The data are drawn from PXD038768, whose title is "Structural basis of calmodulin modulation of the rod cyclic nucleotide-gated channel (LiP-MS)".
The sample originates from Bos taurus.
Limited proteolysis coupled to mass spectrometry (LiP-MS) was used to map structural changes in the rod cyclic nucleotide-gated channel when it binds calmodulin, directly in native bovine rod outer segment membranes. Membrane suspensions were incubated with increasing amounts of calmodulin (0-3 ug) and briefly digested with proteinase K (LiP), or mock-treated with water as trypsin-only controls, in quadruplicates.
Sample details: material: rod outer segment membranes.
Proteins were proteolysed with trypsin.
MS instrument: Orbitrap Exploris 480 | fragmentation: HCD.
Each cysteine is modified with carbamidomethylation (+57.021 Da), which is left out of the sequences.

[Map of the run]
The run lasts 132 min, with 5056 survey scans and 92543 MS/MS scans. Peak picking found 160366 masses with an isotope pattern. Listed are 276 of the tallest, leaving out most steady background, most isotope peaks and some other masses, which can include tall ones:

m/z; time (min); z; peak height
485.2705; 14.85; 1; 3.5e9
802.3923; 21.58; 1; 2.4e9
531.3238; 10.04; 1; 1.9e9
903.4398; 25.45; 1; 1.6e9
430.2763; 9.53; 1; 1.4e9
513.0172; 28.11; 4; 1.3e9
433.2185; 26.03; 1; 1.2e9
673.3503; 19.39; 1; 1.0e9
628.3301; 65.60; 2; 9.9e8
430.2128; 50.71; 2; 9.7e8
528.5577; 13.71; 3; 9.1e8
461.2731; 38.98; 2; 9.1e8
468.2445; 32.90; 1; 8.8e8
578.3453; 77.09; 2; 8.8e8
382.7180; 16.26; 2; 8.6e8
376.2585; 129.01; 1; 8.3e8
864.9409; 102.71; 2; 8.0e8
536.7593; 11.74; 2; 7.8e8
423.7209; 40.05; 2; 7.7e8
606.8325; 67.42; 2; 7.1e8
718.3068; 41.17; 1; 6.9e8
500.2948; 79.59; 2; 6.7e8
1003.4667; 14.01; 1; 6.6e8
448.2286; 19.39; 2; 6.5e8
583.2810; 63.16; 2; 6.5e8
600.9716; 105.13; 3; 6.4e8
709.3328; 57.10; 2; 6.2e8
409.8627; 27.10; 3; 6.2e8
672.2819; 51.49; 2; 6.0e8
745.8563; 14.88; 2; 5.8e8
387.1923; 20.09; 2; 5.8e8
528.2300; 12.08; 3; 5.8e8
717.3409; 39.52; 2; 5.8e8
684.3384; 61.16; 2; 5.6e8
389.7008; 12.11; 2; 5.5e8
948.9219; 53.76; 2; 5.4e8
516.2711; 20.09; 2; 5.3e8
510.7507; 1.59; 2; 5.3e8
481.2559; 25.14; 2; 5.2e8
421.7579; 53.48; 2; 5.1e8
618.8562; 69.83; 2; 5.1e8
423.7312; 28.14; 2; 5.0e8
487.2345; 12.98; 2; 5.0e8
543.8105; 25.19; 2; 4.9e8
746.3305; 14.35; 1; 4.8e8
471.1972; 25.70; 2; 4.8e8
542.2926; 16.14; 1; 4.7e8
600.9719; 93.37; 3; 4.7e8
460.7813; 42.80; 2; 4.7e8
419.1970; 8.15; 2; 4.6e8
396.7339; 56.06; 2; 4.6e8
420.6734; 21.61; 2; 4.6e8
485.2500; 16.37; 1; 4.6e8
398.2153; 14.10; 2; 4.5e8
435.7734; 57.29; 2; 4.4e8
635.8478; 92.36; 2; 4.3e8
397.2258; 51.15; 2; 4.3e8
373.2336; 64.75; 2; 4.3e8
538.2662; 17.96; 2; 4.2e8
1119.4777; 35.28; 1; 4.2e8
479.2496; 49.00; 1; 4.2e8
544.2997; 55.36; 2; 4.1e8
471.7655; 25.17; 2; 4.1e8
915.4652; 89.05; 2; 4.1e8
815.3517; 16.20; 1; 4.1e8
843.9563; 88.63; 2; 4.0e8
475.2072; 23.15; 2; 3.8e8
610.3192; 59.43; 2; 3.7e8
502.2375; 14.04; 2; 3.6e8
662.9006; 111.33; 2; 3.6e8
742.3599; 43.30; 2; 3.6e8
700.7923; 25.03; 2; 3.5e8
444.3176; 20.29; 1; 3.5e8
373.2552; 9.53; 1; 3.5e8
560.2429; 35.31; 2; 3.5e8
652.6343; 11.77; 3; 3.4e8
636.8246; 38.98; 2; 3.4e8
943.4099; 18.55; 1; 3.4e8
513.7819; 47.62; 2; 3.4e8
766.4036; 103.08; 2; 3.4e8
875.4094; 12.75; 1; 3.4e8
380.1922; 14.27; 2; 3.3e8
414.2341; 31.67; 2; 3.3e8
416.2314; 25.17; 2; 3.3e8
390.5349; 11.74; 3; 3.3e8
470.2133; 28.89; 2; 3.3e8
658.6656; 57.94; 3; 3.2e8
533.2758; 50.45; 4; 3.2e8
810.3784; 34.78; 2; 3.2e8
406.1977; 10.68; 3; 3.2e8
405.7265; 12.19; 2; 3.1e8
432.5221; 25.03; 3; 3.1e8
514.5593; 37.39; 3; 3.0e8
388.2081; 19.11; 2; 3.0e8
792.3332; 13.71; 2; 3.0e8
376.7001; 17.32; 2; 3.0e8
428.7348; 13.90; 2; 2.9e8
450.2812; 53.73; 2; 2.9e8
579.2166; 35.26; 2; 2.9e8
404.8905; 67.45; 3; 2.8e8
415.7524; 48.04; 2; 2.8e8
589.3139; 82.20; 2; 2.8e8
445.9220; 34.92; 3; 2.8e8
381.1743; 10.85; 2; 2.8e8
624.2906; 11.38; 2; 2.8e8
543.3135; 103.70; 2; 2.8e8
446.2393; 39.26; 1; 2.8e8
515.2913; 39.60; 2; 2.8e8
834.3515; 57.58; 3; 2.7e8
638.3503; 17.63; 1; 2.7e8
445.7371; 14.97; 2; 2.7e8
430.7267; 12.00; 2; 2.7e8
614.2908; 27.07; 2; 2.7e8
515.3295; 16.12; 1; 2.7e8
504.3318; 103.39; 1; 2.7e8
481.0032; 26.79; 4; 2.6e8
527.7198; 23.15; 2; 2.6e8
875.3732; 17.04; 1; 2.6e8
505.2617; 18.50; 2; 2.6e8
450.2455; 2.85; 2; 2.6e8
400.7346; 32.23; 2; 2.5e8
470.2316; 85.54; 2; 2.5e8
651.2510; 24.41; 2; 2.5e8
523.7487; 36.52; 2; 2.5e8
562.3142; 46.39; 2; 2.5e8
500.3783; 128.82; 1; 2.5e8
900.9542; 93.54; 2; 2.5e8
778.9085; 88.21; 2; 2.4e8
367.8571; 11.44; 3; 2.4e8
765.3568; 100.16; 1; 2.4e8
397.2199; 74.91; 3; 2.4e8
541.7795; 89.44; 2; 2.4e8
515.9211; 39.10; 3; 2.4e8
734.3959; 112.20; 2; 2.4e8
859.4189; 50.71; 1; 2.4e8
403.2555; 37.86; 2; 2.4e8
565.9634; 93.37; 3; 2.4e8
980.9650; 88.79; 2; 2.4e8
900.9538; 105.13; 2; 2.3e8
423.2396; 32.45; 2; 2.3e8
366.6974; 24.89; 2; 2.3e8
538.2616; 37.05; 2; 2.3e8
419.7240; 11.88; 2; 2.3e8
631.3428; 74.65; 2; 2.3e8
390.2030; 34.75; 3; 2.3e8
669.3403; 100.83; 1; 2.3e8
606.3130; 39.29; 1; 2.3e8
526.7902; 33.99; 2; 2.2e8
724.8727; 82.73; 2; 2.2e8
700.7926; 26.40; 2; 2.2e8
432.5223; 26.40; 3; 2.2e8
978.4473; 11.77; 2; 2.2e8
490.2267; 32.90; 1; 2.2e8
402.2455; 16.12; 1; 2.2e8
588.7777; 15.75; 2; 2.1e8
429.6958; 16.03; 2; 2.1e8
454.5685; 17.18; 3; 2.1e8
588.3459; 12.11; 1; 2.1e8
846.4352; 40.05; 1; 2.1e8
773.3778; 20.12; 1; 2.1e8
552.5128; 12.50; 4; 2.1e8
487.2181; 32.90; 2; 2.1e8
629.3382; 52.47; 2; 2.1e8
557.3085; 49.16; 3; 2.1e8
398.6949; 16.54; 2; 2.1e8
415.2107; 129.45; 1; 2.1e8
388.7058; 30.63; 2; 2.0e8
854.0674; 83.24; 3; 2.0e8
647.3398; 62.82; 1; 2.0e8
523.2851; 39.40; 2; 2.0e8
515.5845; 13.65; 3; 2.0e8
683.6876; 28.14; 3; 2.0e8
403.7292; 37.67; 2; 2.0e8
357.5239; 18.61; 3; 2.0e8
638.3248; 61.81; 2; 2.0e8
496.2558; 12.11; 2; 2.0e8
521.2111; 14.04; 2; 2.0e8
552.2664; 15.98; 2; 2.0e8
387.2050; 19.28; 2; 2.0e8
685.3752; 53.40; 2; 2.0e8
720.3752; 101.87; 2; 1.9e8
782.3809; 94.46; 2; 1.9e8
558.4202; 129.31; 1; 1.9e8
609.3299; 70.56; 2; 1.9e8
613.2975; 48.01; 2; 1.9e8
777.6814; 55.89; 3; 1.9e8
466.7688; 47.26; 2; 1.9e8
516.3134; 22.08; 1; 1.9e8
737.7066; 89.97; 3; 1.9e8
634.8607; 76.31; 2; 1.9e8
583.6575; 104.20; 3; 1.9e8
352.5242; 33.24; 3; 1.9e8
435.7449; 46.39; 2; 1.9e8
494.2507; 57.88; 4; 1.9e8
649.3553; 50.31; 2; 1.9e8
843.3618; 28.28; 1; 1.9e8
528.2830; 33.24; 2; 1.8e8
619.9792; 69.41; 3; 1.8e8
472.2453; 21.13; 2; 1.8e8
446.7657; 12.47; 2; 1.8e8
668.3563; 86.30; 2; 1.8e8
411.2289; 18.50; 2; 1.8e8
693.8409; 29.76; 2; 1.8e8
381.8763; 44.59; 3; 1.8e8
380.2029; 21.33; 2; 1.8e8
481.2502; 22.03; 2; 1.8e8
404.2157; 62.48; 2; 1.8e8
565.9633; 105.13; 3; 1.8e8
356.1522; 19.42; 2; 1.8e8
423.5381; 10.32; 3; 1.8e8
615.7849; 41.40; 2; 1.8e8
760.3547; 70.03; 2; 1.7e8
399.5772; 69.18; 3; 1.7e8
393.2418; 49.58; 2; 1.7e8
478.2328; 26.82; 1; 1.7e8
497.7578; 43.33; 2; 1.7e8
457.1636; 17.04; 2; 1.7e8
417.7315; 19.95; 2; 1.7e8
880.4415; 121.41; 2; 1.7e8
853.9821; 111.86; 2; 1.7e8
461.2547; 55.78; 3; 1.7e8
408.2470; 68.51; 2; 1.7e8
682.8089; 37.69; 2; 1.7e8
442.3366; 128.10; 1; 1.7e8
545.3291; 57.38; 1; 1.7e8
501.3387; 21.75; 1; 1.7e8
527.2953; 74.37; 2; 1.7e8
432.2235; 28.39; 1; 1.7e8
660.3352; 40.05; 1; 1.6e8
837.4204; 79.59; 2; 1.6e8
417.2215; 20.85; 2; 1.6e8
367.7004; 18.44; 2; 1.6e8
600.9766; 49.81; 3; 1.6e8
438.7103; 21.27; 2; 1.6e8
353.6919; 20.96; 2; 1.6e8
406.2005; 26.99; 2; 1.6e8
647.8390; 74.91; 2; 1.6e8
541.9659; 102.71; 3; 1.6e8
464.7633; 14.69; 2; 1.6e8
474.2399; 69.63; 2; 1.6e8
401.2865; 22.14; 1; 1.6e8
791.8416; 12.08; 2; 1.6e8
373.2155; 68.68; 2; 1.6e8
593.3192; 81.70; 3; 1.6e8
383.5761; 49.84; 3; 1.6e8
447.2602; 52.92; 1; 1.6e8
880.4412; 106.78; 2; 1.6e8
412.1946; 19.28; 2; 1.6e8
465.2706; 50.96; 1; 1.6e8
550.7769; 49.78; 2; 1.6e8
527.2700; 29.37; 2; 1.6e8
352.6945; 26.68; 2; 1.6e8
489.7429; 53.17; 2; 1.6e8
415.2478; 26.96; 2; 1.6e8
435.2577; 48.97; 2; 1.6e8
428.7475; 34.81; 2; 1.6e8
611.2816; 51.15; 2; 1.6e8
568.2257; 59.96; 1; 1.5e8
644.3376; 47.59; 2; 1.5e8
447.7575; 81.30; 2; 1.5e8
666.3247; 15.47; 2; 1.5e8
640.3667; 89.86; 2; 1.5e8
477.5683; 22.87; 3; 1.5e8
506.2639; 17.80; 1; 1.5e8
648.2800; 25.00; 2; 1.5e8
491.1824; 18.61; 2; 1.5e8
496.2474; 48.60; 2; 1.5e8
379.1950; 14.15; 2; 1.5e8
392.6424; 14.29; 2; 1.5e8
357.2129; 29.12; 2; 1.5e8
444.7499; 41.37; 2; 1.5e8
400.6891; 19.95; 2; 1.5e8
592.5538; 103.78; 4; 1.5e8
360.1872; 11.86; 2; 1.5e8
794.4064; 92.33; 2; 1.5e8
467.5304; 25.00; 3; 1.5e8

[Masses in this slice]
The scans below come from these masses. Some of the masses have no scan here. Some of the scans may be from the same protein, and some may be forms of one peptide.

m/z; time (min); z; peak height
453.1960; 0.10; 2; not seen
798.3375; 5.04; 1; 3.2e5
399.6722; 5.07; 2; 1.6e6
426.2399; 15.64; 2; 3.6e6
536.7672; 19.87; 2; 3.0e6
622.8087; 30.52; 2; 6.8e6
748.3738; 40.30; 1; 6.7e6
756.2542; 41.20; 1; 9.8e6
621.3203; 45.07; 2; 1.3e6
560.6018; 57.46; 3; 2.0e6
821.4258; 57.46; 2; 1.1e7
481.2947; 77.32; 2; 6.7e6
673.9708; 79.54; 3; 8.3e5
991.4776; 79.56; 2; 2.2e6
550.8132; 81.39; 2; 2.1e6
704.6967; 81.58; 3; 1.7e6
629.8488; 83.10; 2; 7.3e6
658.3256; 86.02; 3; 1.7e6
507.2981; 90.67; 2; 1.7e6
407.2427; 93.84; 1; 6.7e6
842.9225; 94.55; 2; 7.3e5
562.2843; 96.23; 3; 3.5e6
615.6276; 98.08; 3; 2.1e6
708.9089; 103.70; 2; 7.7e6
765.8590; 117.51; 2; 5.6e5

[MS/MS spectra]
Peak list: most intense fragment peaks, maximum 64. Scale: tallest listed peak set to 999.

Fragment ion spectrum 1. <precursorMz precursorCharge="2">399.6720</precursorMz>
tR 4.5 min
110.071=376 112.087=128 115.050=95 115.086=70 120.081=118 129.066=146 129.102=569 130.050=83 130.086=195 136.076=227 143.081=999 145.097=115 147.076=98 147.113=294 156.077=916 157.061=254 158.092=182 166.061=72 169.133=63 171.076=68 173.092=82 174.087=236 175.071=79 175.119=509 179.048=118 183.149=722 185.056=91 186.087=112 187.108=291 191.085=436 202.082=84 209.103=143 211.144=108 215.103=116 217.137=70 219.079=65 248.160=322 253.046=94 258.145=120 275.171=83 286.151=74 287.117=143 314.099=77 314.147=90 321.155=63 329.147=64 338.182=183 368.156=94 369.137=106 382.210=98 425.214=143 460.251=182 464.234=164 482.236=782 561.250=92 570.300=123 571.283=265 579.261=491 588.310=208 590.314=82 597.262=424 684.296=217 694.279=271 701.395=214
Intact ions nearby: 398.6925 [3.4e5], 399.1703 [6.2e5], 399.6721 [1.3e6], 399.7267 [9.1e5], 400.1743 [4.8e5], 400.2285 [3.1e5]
Best hit: NSDGSYR
Conf.: confident
Peak labels: 112.087 = imm R-NH3, 136.076 = imm Y, 158.092 = y1-NH3, 174.087 = a2, 175.119 = y1, 185.056 = b2-NH3, 202.082 = b2, 321.155 = y2-NH3, 338.182 = y2, 425.214 = y3, 482.236 = y4, 597.262 = y5, 684.296 = y6

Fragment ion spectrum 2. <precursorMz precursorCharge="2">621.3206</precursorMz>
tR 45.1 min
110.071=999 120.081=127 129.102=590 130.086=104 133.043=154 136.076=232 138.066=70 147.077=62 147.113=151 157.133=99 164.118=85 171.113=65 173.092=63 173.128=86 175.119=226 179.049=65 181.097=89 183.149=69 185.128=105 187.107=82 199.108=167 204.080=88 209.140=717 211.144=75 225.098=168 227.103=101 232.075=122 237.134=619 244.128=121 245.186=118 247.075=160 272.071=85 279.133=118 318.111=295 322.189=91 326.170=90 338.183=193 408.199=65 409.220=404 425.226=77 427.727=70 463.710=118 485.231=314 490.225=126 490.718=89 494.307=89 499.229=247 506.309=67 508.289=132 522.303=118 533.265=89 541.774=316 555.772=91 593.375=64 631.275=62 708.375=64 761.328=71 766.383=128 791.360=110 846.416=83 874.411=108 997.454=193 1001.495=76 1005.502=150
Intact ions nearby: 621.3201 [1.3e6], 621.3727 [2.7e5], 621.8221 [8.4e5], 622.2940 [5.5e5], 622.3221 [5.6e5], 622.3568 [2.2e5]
Best hit: HVGNKTECALL
Conf.: confident
Peak labels: 110.071 = imm H, 133.043 = imm C(cam), 209.140 = a2, 237.134 = b2, 245.186 = y2, 408.199 = b4, 463.710 = b8++, 490.225 = b9-H2O++, 490.718 = b9-NH3++, 499.229 = b9++, 555.772 = b10++, 766.383 = b7, 997.454 = b9, 1005.502 = y9

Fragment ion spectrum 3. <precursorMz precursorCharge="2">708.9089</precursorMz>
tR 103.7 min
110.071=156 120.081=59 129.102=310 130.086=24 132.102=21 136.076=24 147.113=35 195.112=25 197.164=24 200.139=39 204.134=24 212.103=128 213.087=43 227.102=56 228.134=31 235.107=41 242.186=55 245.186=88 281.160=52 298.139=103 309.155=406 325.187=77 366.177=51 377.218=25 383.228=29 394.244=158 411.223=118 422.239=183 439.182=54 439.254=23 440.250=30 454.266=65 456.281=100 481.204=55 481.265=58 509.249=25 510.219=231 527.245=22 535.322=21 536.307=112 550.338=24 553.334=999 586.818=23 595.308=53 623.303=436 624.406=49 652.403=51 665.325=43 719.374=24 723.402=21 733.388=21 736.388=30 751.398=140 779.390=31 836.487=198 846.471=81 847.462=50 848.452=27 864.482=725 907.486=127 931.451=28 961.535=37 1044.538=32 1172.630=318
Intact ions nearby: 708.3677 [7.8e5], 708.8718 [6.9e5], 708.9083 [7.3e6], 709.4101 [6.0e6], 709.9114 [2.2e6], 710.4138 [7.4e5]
Best hit: KIPDPEAIPPNIL
Conf.: confident
Peak labels: 132.102 = y1, 195.112 = internal-PP, 200.139 = internal-NI-CO, 212.103 = internal-PN, 213.087 = internal-PD, 227.102 = internal-PE, 228.134 = internal-NI, 242.186 = b2, 245.186 = y2, 298.139 = internal-PEA, 309.155 = internal-PPN, 325.187 = internal-PNI, 411.223 = internal-PEAI, 422.239 = internal-IPPN, 439.182 = internal-PDPE, 439.254 = y4-NH3, 454.266 = b4, 456.281 = y4, 510.219 = internal-PDPEA, 536.307 = y5-NH3, 553.334 = y5, 586.818 = b11++, 623.303 = internal-PDPEAI, 723.402 = a7, 733.388 = b7-H2O, 751.398 = b7, 836.487 = a8, 846.471 = b8-H2O, 847.462 = b8-NH3, 864.482 = b8, 961.535 = b9, 1172.630 = b11

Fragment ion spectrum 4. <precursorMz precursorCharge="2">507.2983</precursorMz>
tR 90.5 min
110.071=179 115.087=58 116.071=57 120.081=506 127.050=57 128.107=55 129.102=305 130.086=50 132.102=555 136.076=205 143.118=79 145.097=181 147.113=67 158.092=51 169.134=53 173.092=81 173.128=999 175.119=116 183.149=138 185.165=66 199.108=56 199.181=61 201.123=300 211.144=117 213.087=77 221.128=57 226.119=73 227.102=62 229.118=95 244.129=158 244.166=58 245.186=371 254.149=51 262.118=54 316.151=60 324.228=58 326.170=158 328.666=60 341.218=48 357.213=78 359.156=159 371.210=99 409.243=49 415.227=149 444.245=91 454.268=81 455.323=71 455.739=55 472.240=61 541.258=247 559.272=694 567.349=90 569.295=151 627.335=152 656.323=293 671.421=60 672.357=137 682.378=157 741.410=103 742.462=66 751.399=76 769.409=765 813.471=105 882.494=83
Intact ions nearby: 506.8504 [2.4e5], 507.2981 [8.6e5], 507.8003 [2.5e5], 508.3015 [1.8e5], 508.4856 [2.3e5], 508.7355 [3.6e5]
Best hit: SLDKDPLLL
Conf.: confident
Peak labels: 132.102 = y1, 173.128 = a2, 183.149 = internal-PL-CO, 201.123 = b2, 211.144 = internal-PL, 213.087 = internal-DP, 229.118 = internal-LD, 244.129 = internal-DK, 245.186 = y2, 316.151 = b3, 324.228 = internal-PLL, 326.170 = internal-DPL, 328.666 = b6++, 357.213 = internal-LDK, 359.156 = internal-DKD, 444.245 = b4, 454.268 = internal-KDPL, 455.323 = y4, 472.240 = internal-LDKD, 541.258 = b5-H2O, 559.272 = b5, 656.323 = b6, 741.410 = a7, 751.399 = b7-H2O, 769.409 = b7, 813.471 = y7, 882.494 = b8

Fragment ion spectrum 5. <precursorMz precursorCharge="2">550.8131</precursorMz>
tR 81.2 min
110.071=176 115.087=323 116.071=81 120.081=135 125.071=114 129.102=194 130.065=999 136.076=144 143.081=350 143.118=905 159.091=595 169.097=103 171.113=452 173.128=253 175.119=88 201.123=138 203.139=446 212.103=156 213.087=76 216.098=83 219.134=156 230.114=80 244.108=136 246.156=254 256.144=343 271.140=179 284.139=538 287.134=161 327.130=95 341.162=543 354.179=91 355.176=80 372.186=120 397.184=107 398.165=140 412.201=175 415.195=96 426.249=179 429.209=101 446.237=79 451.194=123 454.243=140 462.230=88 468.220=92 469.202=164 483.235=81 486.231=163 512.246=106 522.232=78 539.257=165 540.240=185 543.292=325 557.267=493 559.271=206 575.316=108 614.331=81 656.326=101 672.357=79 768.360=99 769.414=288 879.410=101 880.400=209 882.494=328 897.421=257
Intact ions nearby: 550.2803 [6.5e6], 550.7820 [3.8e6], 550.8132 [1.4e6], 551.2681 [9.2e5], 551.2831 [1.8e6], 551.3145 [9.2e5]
Compared with scan 4, the neutral mass is about 87.03 Da heavier. Shared peaks include that scan's b2, b5, b6, b7 and b8. Moved by the same mass: that scan's y1 to 219.134 (y2 here).
Best hit: SLDKDPLLLS
Conf.: leaning
Peak labels: 173.128 = a2, 201.123 = b2, 219.134 = y2, 559.271 = b5, 656.326 = b6, 769.414 = b7, 882.494 = b8

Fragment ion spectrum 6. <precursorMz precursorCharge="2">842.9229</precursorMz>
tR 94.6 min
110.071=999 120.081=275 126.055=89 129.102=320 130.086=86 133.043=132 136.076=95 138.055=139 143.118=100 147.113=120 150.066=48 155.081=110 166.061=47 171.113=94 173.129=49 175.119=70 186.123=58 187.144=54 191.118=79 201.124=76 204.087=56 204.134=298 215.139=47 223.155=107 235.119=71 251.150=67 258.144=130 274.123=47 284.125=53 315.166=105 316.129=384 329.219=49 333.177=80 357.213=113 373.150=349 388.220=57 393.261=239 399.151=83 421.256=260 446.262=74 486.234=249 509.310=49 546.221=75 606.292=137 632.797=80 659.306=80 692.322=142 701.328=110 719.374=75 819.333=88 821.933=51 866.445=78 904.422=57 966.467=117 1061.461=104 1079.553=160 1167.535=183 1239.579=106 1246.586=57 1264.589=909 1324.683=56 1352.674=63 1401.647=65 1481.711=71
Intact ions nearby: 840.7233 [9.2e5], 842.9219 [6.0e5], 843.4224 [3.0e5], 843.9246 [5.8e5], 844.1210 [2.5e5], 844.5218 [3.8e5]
Best hit: GILHPGEDFLCLEGK
Conf.: tentative
Runners-up: GIIHPGEDFLCLEGK, tentative
Peak labels for the leading candidate: 110.071 = imm H, 120.081 = imm F, 129.102 = y1-H2O, 130.086 = y1-NH3, 133.043 = imm C(cam), 143.118 = a2, 147.113 = y1, 155.081 = internal-PG, 171.113 = b2, 186.123 = y2-H2O, 204.134 = y2, 223.155 = internal-LH-CO, 235.119 = internal-HP, 251.150 = internal-LH, 274.123 = internal-LC, 284.125 = internal-PGE, 315.166 = y3-H2O, 333.177 = y3, 393.261 = a4, 399.151 = internal-PGED, 421.256 = b4, 446.262 = y4, 546.221 = internal-PGEDF, 606.292 = y5, 632.797 = y11++, 659.306 = internal-PGEDFL, 692.322 = y12-H2O++, 701.328 = y12++, 719.374 = y6, 866.445 = y7, 966.467 = b9, 1079.553 = b10, 1167.535 = y10, 1239.579 = b11, 1246.586 = y11-H2O, 1264.589 = y11, 1352.674 = b12, 1401.647 = y12, 1481.711 = b13

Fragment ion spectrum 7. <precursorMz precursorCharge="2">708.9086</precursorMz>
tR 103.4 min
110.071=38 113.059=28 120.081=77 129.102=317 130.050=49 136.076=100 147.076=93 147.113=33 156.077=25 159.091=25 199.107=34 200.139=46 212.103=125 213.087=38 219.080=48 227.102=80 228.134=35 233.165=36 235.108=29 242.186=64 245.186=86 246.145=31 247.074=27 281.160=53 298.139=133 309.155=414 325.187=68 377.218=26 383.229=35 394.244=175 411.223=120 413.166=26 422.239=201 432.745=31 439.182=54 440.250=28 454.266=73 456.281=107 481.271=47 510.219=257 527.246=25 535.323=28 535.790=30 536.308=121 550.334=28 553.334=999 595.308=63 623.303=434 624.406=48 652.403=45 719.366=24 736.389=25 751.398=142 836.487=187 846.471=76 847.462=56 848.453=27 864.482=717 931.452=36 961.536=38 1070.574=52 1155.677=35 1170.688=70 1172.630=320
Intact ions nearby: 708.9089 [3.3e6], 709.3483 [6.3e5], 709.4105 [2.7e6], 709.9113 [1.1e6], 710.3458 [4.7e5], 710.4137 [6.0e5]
The same precursor as scan 3 and at about the same time. The peaks in common include that scan's b4, b7, b8, b9, b11, y2, y4 and y5.
Best hit: KIPDPEAIPPNIL
Conf.: confident
Peak labels: 199.107 = internal-PE-CO, 200.139 = internal-NI-CO, 212.103 = internal-PN, 213.087 = internal-PD, 227.102 = internal-PE, 228.134 = internal-NI, 242.186 = b2, 245.186 = y2, 298.139 = internal-PEA, 309.155 = internal-PPN, 325.187 = internal-PNI, 411.223 = internal-PEAI, 413.166 = internal-DPEA, 422.239 = internal-IPPN, 432.745 = b8++, 439.182 = internal-PDPE, 454.266 = b4, 456.281 = y4, 481.271 = b9++, 510.219 = internal-PDPEA, 536.308 = y5-NH3, 553.334 = y5, 623.303 = internal-PDPEAI, 751.398 = b7, 836.487 = a8, 846.471 = b8-H2O, 847.462 = b8-NH3, 864.482 = b8, 961.536 = b9, 1172.630 = b11

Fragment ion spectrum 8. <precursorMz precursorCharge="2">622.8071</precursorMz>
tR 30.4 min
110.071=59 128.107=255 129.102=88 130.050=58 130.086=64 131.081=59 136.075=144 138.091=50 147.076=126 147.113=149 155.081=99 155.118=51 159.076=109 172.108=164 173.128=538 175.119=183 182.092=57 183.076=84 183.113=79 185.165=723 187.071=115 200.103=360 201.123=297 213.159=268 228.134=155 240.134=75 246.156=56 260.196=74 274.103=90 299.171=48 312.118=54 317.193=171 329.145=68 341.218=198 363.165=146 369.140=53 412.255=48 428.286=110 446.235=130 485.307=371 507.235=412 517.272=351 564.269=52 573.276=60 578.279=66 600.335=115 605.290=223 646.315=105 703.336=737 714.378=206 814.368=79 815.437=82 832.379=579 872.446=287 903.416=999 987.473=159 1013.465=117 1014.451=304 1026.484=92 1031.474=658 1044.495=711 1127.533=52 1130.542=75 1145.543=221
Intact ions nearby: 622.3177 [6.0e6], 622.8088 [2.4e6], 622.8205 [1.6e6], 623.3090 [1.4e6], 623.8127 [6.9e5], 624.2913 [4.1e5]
Best hit: VTGDGTNDGPALK
Conf.: confident
Peak labels: 129.102 = y1-H2O, 130.086 = y1-NH3, 147.113 = y1, 173.128 = a2, 183.113 = b2-H2O, 201.123 = b2, 240.134 = b3-H2O, 260.196 = y2, 274.103 = internal-TGD, 428.286 = y4, 485.307 = y5, 564.269 = y12-H2O++, 573.276 = y12++, 600.335 = y6, 714.378 = y7, 872.446 = y9, 987.473 = y10, 1026.484 = y11-H2O, 1044.495 = y11, 1127.533 = y12-H2O, 1145.543 = y12

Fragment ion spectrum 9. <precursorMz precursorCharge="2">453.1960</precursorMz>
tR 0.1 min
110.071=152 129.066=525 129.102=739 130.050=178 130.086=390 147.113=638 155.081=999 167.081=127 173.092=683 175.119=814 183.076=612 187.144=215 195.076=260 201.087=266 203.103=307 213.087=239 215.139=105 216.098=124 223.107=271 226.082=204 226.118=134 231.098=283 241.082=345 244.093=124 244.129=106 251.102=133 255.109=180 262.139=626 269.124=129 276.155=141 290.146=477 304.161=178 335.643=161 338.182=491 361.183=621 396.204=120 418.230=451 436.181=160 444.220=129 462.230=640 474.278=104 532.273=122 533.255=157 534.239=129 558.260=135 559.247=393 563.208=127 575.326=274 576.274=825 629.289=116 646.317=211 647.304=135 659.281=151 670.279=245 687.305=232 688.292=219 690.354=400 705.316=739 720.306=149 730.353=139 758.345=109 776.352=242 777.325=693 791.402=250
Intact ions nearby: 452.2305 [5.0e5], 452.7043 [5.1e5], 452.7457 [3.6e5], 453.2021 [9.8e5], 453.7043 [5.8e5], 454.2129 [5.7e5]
Best hit: GAGGEEEEK
Conf.: leaning
Peak labels: 129.066 = b2, 129.102 = y1-H2O, 130.086 = y1-NH3, 147.113 = y1, 276.155 = y2, 534.239 = y4, 720.306 = y6, 777.325 = y7

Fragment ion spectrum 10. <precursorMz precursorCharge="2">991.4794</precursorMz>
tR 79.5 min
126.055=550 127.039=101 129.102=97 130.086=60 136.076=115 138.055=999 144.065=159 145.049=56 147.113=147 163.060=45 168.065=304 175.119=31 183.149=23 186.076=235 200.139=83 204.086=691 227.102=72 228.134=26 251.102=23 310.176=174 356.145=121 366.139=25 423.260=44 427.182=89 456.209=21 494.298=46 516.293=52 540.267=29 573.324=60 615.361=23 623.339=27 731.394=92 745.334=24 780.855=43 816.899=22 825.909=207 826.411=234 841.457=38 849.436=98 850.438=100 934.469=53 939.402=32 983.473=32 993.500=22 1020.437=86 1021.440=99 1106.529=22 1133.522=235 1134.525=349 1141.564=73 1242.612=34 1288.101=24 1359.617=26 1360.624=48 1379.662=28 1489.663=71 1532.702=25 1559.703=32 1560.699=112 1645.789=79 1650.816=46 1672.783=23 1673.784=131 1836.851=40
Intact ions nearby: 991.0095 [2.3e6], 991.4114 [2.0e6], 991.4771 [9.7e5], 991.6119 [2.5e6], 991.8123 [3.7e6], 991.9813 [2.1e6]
Best hit: DYQDVRNEIPEEALYK
Conf.: fairly confident
Peak labels: 129.102 = y1-H2O, 130.086 = y1-NH3, 136.076 = imm Y, 147.113 = y1, 251.102 = a2, 310.176 = y2, 423.260 = y3, 494.298 = y4, 623.339 = y5, 849.436 = y7, 850.438 = y7 M+1, 1020.437 = b8, 1021.440 = b8 M+1, 1133.522 = b9, 1359.617 = b11, 1559.703 = b13, 1672.783 = b14

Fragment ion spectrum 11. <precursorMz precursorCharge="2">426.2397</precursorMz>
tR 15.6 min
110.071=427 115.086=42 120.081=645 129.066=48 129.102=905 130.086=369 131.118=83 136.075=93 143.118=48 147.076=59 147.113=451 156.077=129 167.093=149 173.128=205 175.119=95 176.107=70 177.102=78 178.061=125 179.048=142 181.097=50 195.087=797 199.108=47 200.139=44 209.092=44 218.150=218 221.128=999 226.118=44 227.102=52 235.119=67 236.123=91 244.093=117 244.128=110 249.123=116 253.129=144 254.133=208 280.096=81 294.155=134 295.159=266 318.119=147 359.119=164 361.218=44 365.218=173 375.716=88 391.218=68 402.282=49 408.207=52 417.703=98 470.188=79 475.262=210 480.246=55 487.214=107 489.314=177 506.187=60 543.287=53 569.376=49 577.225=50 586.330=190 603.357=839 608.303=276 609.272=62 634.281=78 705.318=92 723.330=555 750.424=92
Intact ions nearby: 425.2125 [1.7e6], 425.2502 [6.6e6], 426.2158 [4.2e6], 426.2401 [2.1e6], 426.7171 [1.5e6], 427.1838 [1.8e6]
Best hit: TFNSVRK
Conf.: confident
Peak labels: 120.081 = imm F, 129.102 = y1-H2O, 130.086 = y1-NH3, 147.113 = y1, 221.128 = a2, 249.123 = b2, 375.716 = y6++, 402.282 = y3, 489.314 = y4, 586.330 = y5-NH3, 603.357 = y5, 750.424 = y6

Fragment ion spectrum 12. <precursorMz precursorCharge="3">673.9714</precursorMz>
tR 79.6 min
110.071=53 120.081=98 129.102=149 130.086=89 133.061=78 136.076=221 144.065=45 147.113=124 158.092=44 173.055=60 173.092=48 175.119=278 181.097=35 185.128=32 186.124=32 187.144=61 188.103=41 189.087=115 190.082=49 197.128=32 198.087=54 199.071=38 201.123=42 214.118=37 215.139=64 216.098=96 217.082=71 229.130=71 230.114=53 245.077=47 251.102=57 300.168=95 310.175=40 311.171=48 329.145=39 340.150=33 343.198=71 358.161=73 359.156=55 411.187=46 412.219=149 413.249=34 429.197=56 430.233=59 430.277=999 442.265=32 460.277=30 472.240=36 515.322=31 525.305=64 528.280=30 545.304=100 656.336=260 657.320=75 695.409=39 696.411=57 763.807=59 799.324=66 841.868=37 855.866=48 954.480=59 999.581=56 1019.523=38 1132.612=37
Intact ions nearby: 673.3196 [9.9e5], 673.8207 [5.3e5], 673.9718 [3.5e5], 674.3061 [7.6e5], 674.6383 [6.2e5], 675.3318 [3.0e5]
Best hit: DYQDVRNEIPEEALYK, carrying a calcium ion in place of two protons (+37.947 Da) at an undetermined site
Conf.: tentative
Peak labels: 129.102 = y1-H2O, 130.086 = y1-NH3, 136.076 = imm Y, 147.113 = y1, 251.102 = a2, 310.175 = y2, 763.807 = b12++, 799.324 = b13++, 855.866 = b14++

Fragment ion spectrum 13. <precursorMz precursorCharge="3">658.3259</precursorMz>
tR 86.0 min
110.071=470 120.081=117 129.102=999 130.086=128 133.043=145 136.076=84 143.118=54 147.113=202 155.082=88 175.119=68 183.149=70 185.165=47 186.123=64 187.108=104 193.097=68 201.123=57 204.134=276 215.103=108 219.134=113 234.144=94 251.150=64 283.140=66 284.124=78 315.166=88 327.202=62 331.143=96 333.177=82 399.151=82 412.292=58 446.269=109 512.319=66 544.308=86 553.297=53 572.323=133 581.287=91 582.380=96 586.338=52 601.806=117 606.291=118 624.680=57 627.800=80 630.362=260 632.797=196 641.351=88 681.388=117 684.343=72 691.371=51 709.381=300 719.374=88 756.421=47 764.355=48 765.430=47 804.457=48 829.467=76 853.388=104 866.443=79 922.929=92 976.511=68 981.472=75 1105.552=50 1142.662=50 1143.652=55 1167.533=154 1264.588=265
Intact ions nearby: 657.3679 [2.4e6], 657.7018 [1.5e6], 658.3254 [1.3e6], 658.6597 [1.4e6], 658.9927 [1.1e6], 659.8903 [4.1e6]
Best hit: KCGILHPGEDFLCLEGK
Conf.: tentative
Runners-up: KCGIIHPGEDFLCLEGK, tentative
Peak labels for the leading candidate: 110.071 = imm H, 120.081 = imm F, 129.102 = y1-H2O, 130.086 = y1-NH3, 133.043 = imm C(cam), 147.113 = y1, 155.082 = internal-PG, 186.123 = y2-H2O, 187.108 = y2-NH3, 204.134 = y2, 251.150 = internal-LH, 284.124 = internal-PGE, 315.166 = y3-H2O, 331.143 = internal-CGI, 333.177 = y3, 399.151 = internal-PGED, 572.323 = b5, 606.291 = y5, 627.800 = b11++, 632.797 = y11++, 681.388 = a6, 684.343 = b12++, 691.371 = b6-H2O, 709.381 = b6, 719.374 = y6, 764.355 = b13++, 866.443 = y7, 922.929 = y16++, 981.472 = y8, 1167.533 = y10, 1264.588 = y11

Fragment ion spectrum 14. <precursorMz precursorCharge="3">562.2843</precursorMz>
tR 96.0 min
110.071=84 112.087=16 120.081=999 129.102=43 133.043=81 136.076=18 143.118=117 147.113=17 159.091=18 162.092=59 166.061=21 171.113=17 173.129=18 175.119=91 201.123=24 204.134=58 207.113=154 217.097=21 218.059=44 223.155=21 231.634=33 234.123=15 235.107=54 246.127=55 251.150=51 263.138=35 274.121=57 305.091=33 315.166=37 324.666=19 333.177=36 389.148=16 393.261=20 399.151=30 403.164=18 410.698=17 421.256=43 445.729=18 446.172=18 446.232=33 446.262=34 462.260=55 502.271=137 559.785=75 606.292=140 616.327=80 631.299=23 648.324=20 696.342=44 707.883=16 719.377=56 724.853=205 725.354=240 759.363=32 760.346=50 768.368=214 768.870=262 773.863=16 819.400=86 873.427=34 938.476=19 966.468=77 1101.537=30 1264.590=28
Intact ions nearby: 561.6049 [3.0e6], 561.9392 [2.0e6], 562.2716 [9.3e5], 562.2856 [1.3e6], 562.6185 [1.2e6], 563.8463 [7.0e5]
Best hit: GILHPGEDFLCLEGK
Conf.: tentative
Runners-up: GIIHPGEDFLCLEGK, tentative
Peak labels for the leading candidate: 110.071 = imm H, 120.081 = imm F, 129.102 = y1-H2O, 133.043 = imm C(cam), 143.118 = a2, 147.113 = y1, 171.113 = b2, 204.134 = y2, 223.155 = internal-LH-CO, 246.127 = internal-LC-CO, 251.150 = internal-LH, 274.121 = internal-LC, 315.166 = y3-H2O, 333.177 = y3, 393.261 = a4, 399.151 = internal-PGED, 403.164 = internal-CLE, 421.256 = b4, 446.262 = y4, 606.292 = y5, 719.377 = y6, 819.400 = b8, 938.476 = a9, 966.468 = b9, 1264.590 = y11

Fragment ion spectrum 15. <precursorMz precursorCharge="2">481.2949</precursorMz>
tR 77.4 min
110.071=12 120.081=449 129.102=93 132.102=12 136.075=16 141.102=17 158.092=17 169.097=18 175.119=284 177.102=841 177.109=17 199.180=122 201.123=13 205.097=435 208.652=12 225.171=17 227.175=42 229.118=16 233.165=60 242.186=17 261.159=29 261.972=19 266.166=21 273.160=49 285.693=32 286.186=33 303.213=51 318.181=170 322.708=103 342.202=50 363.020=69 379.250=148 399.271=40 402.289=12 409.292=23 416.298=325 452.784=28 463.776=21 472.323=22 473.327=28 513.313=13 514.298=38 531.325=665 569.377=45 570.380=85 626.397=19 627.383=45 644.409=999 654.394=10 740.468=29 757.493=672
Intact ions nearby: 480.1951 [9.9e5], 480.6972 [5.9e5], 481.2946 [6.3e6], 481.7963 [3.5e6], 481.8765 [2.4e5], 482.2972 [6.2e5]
Best hit: GFLLDLKR
Conf.: confident
Peak labels: 120.081 = imm F, 158.092 = y1-NH3, 175.119 = y1, 177.102 = a2, 199.180 = internal-LL-CO, 201.123 = internal-LD-CO, 205.097 = b2, 227.175 = internal-LL, 229.118 = internal-LD, 233.165 = internal-FL-CO, 242.186 = internal-LK, 261.159 = internal-FL, 266.166 = y4++, 286.186 = y2-NH3, 303.213 = y2, 318.181 = b3, 322.708 = y5++, 342.202 = internal-LLD, 379.250 = y6++, 399.271 = y3-NH3, 416.298 = y3, 452.784 = y7++, 513.313 = y4-H2O, 514.298 = y4-NH3, 531.325 = y4, 626.397 = y5-H2O, 627.383 = y5-NH3, 644.409 = y5, 740.468 = y6-NH3, 757.493 = y6

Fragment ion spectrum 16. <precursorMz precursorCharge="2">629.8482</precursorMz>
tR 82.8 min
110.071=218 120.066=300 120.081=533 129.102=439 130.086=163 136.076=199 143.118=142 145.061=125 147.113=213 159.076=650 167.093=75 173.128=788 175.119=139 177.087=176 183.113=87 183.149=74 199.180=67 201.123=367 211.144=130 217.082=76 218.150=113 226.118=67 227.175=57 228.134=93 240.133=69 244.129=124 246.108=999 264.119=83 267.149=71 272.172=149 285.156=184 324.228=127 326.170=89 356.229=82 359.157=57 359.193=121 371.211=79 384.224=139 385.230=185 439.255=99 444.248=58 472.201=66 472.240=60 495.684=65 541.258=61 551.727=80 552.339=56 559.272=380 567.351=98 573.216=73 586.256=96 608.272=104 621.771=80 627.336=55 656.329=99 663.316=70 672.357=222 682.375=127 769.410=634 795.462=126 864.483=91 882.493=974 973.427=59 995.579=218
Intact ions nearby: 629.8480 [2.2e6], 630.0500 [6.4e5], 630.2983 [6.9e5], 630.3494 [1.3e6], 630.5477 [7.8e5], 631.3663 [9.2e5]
Relative to scan 4, this peptide measures about 245.10 Da heavier. Shared peaks include that scan's b2, b4, b5, b6, b7 and b8.
Best hit: SLDKDPLLLSGT
Conf.: confident
Peak labels: 120.066 = y1, 145.061 = internal-SG, 159.076 = y2-H2O, 173.128 = a2, 177.087 = y2, 183.113 = b2-H2O, 183.149 = internal-PL-CO, 199.180 = internal-LL-CO, 201.123 = b2, 211.144 = internal-PL, 227.175 = internal-LL, 244.129 = internal-DK, 246.108 = y3-H2O, 264.119 = y3, 324.228 = internal-PLL, 326.170 = internal-DPL, 359.157 = internal-DKD, 359.193 = y4-H2O, 439.255 = internal-DPLL, 444.248 = b4, 472.240 = internal-LDKD, 541.258 = b5-H2O, 559.272 = b5, 656.329 = b6, 769.410 = b7, 864.483 = b8-H2O, 882.493 = b8, 995.579 = b9

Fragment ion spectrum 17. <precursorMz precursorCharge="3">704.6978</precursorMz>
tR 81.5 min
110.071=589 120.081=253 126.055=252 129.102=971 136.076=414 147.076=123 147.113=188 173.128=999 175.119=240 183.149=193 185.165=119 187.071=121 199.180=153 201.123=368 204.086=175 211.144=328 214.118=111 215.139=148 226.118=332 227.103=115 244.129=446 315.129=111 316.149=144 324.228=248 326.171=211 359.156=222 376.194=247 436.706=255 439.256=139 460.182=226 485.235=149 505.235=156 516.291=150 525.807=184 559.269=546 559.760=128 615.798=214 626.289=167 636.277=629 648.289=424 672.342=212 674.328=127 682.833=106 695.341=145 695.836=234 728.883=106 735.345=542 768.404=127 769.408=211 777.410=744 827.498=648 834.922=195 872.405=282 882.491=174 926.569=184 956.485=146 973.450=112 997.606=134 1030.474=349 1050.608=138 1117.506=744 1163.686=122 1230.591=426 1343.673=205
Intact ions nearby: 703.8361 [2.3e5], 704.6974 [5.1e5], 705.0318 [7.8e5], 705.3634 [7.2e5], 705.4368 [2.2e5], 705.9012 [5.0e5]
Compared with scan 16, this peptide measures about 853.39 Da heavier. Recurring here: that scan's b2, b5, b7 and b8. Shifted by that mass: that scan's y1 to 973.450 (y9 here), y2 to 1030.474 (y10 here), y3 to 1117.506 (y11 here).
Best hit: SLDKDPLLLSGTHVMEGSGR
Conf.: confident
Peak labels: 110.071 = imm H, 173.128 = a2, 175.119 = y1, 183.149 = internal-PL-CO, 187.071 = internal-EG, 201.123 = b2, 211.144 = internal-PL, 244.129 = internal-DK, 316.149 = b3, 324.228 = internal-PLL, 326.171 = internal-DPL, 359.156 = internal-DKD, 376.194 = y4, 436.706 = y8++, 439.256 = internal-DPLL, 505.235 = y5, 559.269 = b5, 615.798 = y12++, 636.277 = y6, 672.342 = y13++, 728.883 = y14++, 735.345 = y7, 768.404 = y15-H2O++, 769.408 = b7, 777.410 = y15++, 834.922 = y16++, 872.405 = y8, 882.491 = b8, 956.485 = y18++, 973.450 = y9, 1030.474 = y10, 1117.506 = y11, 1230.591 = y12, 1343.673 = y13

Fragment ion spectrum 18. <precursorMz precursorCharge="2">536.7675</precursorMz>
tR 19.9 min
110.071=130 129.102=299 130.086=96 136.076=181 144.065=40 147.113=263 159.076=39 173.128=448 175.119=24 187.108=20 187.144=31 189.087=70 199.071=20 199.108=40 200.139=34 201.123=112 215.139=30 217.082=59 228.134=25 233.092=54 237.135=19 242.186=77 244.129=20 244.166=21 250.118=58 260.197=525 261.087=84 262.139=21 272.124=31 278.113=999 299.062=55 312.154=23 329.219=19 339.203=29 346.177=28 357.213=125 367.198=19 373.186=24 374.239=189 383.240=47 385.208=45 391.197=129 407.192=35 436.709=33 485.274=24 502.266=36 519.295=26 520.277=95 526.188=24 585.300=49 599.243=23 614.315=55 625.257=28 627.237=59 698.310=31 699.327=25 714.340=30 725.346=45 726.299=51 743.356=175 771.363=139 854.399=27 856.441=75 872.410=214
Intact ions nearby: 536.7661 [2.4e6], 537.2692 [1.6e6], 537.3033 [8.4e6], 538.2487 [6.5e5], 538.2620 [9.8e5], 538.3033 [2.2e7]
Best hit: SLTGESDHVK
Conf.: confident
Peak labels: 110.071 = imm H, 129.102 = y1-H2O, 130.086 = y1-NH3, 147.113 = y1, 173.128 = a2, 201.123 = b2, 383.240 = y3, 436.709 = y8++, 585.300 = y5, 714.340 = y6, 771.363 = y7, 854.399 = y8-H2O, 872.410 = y8

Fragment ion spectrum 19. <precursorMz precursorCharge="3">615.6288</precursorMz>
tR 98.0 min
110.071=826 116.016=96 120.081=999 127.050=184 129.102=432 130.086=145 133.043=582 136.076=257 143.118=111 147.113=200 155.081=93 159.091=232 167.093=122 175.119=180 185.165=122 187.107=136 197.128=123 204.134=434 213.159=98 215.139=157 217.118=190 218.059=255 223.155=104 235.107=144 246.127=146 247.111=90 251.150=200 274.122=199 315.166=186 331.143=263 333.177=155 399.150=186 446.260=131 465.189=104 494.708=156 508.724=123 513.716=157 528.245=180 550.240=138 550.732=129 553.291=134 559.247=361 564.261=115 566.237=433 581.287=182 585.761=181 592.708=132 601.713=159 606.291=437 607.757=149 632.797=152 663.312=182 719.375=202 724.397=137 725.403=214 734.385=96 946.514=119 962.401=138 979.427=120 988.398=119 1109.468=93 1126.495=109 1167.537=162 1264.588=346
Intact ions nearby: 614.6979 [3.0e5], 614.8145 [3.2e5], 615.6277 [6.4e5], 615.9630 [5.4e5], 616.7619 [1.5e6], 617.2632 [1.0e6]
Best hit: CGILHPGEDFLCLEGK
Conf.: tentative
Runners-up: CGIIHPGEDFLCLEGK, tentative
Peak labels for the leading candidate: 110.071 = imm H, 120.081 = imm F, 129.102 = y1-H2O, 130.086 = y1-NH3, 133.043 = a1, 147.113 = y1, 155.081 = internal-PG, 167.093 = y3++, 187.107 = y2-NH3, 204.134 = y2, 218.059 = b2, 223.155 = internal-LH-CO, 246.127 = internal-LC-CO, 251.150 = internal-LH, 274.122 = internal-LC, 315.166 = y3-H2O, 331.143 = b3, 333.177 = y3, 399.150 = internal-PGED, 446.260 = y4, 553.291 = a5, 581.287 = b5, 606.291 = y5, 632.797 = y11++, 719.375 = y6, 979.427 = b9, 1126.495 = b10, 1167.537 = y10, 1264.588 = y11

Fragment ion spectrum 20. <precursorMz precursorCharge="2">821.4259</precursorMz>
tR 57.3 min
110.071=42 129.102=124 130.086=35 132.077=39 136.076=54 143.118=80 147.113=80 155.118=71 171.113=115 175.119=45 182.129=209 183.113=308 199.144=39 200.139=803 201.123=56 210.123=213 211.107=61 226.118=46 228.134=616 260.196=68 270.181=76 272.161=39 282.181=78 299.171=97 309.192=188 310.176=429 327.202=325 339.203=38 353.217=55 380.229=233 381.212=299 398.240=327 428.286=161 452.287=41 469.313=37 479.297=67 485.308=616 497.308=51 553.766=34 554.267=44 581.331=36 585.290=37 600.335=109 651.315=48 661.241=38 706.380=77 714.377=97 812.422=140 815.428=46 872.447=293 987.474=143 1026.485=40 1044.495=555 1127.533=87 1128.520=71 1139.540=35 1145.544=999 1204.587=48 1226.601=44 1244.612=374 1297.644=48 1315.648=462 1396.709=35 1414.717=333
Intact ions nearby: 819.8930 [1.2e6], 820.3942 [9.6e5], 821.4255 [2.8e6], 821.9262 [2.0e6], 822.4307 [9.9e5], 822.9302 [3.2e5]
Relative to scan 8, the neutral mass is about 397.24 Da heavier. The peaks in common include scan 8's y4, y5, y6, y7, y9, y10, y11 and y12.
Best hit: QVVAVTGDGTNDGPALK
Conf.: confident
Peak labels: 129.102 = y1-H2O, 130.086 = y1-NH3, 143.118 = internal-VA-CO, 147.113 = y1, 171.113 = internal-VA, 183.113 = internal-VT-H2O, 199.144 = internal-VV, 200.139 = a2, 201.123 = internal-VT, 210.123 = b2-H2O, 211.107 = b2-NH3, 226.118 = internal-GPA, 228.134 = b2, 260.196 = y2, 270.181 = internal-VVA, 272.161 = internal-AVT, 282.181 = internal-PAL, 309.192 = b3-H2O, 310.176 = b3-NH3, 327.202 = b3, 339.203 = internal-GPAL, 380.229 = b4-H2O, 381.212 = b4-NH3, 398.240 = b4, 428.286 = y4, 469.313 = a5, 479.297 = b5-H2O, 485.308 = y5, 497.308 = b5, 581.331 = b6-NH3, 600.335 = y6, 714.377 = y7, 812.422 = precursor-H2O++, 815.428 = y8, 872.447 = y9, 987.474 = y10, 1026.485 = y11-H2O, 1044.495 = y11, 1127.533 = y12-H2O, 1128.520 = y12-NH3, 1139.540 = b12-H2O, 1145.544 = y12, 1226.601 = y13-H2O, 1244.612 = y13, 1297.644 = y14-H2O, 1315.648 = y14, 1396.709 = y15-H2O, 1414.717 = y15

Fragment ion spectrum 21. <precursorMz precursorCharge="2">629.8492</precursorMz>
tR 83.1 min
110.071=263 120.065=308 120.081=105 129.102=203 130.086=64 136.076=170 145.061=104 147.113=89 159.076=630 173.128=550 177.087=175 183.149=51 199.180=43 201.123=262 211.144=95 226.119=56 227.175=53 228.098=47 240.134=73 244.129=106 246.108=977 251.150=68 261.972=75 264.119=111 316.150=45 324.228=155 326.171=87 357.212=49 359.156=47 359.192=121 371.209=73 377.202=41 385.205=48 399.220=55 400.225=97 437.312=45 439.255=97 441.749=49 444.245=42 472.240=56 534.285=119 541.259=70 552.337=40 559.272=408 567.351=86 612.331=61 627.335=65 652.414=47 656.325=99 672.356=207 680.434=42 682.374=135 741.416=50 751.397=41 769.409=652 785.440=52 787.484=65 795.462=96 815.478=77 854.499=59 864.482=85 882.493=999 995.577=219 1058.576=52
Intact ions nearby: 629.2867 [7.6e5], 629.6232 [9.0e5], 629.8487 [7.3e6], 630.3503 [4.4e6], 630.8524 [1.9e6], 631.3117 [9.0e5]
Same precursor as scan 16 and at about the same time. Recurring here: scan 16's b5, b6, b7, b8, b9, y1, y2 and y3.
Best hit: SLDKDPLLLSGT
Conf.: confident
Peak labels: 120.065 = y1, 145.061 = internal-SG, 159.076 = y2-H2O, 173.128 = a2, 177.087 = y2, 183.149 = internal-PL-CO, 199.180 = internal-LL-CO, 201.123 = b2, 211.144 = internal-PL, 227.175 = internal-LL, 244.129 = internal-DK, 246.108 = y3-H2O, 264.119 = y3, 316.150 = b3, 324.228 = internal-PLL, 326.171 = internal-DPL, 357.212 = internal-LDK, 359.156 = internal-DKD, 359.192 = y4-H2O, 377.202 = y4, 385.205 = b7++, 437.312 = internal-PLLL, 439.255 = internal-DPLL, 441.749 = b8++, 444.245 = b4, 472.240 = internal-LDKD, 541.259 = b5-H2O, 559.272 = b5, 656.325 = b6, 741.416 = a7, 751.397 = b7-H2O, 769.409 = b7, 854.499 = a8, 864.482 = b8-H2O, 882.493 = b8, 995.577 = b9, 1058.576 = y10

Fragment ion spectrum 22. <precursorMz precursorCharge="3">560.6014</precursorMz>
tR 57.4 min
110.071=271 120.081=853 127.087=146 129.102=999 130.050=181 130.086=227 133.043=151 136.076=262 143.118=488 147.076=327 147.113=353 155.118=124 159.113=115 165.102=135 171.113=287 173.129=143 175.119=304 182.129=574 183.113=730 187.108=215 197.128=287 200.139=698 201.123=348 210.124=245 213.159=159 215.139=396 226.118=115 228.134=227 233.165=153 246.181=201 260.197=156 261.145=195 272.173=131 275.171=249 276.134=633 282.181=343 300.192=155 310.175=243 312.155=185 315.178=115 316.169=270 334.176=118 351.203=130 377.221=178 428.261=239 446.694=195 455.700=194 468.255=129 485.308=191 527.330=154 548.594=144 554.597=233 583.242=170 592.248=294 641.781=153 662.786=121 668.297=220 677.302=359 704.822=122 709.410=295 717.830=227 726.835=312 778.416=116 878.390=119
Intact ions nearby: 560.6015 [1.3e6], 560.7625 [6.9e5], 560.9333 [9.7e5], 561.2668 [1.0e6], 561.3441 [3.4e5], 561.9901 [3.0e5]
Relative to scan 20, the neutral mass is about 37.95 Da heavier. The peaks in common include scan 20's b2, y1, y2 and y5.
Best hit: QVVAVTGDGTNDGPALK and a calcium ion in place of two protons (+37.947 Da), position not fixed by the fragments
Conf.: fairly confident
Peak labels: 129.102 = y1-H2O, 130.086 = y1-NH3, 147.113 = y1, 200.139 = a2, 210.124 = b2-H2O, 226.118 = internal-GPA, 228.134 = b2, 260.197 = y2, 282.181 = internal-PAL, 310.175 = b3-NH3, 446.694 = y9-H2O++, 455.700 = y9++, 485.308 = y5, 554.597 = precursor-H2O+++, 583.242 = y12-H2O++, 592.248 = y12++, 641.781 = y13++, 668.297 = y14-H2O++, 677.302 = y14++, 717.830 = y15-H2O++, 726.835 = y15++

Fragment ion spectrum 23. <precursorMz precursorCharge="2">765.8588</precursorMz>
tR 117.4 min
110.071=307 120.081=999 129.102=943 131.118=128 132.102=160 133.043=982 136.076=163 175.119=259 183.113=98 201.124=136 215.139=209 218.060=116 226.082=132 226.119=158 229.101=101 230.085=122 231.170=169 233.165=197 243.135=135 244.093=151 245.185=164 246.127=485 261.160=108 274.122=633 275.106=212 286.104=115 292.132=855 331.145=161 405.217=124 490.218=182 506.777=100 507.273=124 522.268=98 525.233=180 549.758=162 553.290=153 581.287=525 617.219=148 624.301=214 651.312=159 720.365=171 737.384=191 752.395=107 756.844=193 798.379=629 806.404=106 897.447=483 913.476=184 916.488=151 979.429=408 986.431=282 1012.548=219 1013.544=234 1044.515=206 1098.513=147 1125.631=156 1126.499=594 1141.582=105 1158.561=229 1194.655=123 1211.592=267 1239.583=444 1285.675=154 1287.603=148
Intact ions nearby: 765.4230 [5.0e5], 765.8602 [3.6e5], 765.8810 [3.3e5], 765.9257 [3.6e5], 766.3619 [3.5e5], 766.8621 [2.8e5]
Best hit: CGILHPGEDFLCL
Conf.: tentative
Runners-up: CGIIHPGEDFLCL, tentative
Peak labels for the leading candidate: 110.071 = imm H, 120.081 = imm F, 132.102 = y1, 133.043 = a1, 218.060 = b2, 274.122 = y2-H2O, 292.132 = y2, 331.145 = b3, 405.217 = y3, 490.218 = b9++, 553.290 = a5, 581.287 = b5, 979.429 = b9, 1126.499 = b10, 1211.592 = a11, 1239.583 = b11

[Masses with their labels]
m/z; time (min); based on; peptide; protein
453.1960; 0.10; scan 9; GAGGEEEEK (uncertain); ATP2B1, if the peptide is right
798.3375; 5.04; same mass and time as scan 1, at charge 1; NSDGSYR; ATP2B1
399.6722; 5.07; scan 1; NSDGSYR; ATP2B1
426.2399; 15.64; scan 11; TFNSVRK; ATP2B1
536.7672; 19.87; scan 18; SLTGESDHVK; ATP2B1
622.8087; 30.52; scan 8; VTGDGTNDGPALK; ATP2B1
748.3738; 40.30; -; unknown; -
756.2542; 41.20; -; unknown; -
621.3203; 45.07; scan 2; HVGNKTECALL; ATP2B1
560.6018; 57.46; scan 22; QVVAVTGDGTNDGPALK + a calcium ion in place of two protons (+37.947 Da) (site open); ATP2B1
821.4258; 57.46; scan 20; QVVAVTGDGTNDGPALK; ATP2B1
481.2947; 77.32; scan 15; GFLLDLKR; ATP2B1
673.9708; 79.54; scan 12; DYQDVRNEIPEEALYK and a calcium ion in place of two protons (+37.947 Da), position not fixed by the fragments (only a guess); ATP2B1, if the peptide is right
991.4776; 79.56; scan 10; DYQDVRNEIPEEALYK; ATP2B1
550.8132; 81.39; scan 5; SLDKDPLLLS (uncertain); ATP2B1, if the peptide is right
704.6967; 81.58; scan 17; SLDKDPLLLSGTHVMEGSGR; ATP2B1
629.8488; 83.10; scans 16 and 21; SLDKDPLLLSGT; ATP2B1
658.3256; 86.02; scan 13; KCGILHPGEDFLCLEGK (I or L uncertain); ATP2B1
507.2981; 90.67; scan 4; SLDKDPLLL; ATP2B1
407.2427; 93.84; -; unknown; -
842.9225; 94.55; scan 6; GILHPGEDFLCLEGK (I or L uncertain); ATP2B1
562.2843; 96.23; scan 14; GILHPGEDFLCLEGK (I or L uncertain); ATP2B1
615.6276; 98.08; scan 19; CGILHPGEDFLCLEGK (I or L uncertain); ATP2B1
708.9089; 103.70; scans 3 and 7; KIPDPEAIPPNIL; ATP2B1
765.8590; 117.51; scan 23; CGILHPGEDFLCL (I or L uncertain); ATP2B1

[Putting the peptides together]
- Scans 1, 2, 3, 4, 6, 7, 8, 10, 11, 13, 14, 15, 16, 17, 18, 19, 20, 21, 22 and 23: 16 peptides of Calcium-transporting ATPase (ATP2B1, A0A3Q1ND98). These scans cover residues 242-251, 253-272, 499-511, 540-574, 577-583, 591-597, 721-737 and 790-806 of its 1249 residues. Scans 5, 9 and 12 may belong here too.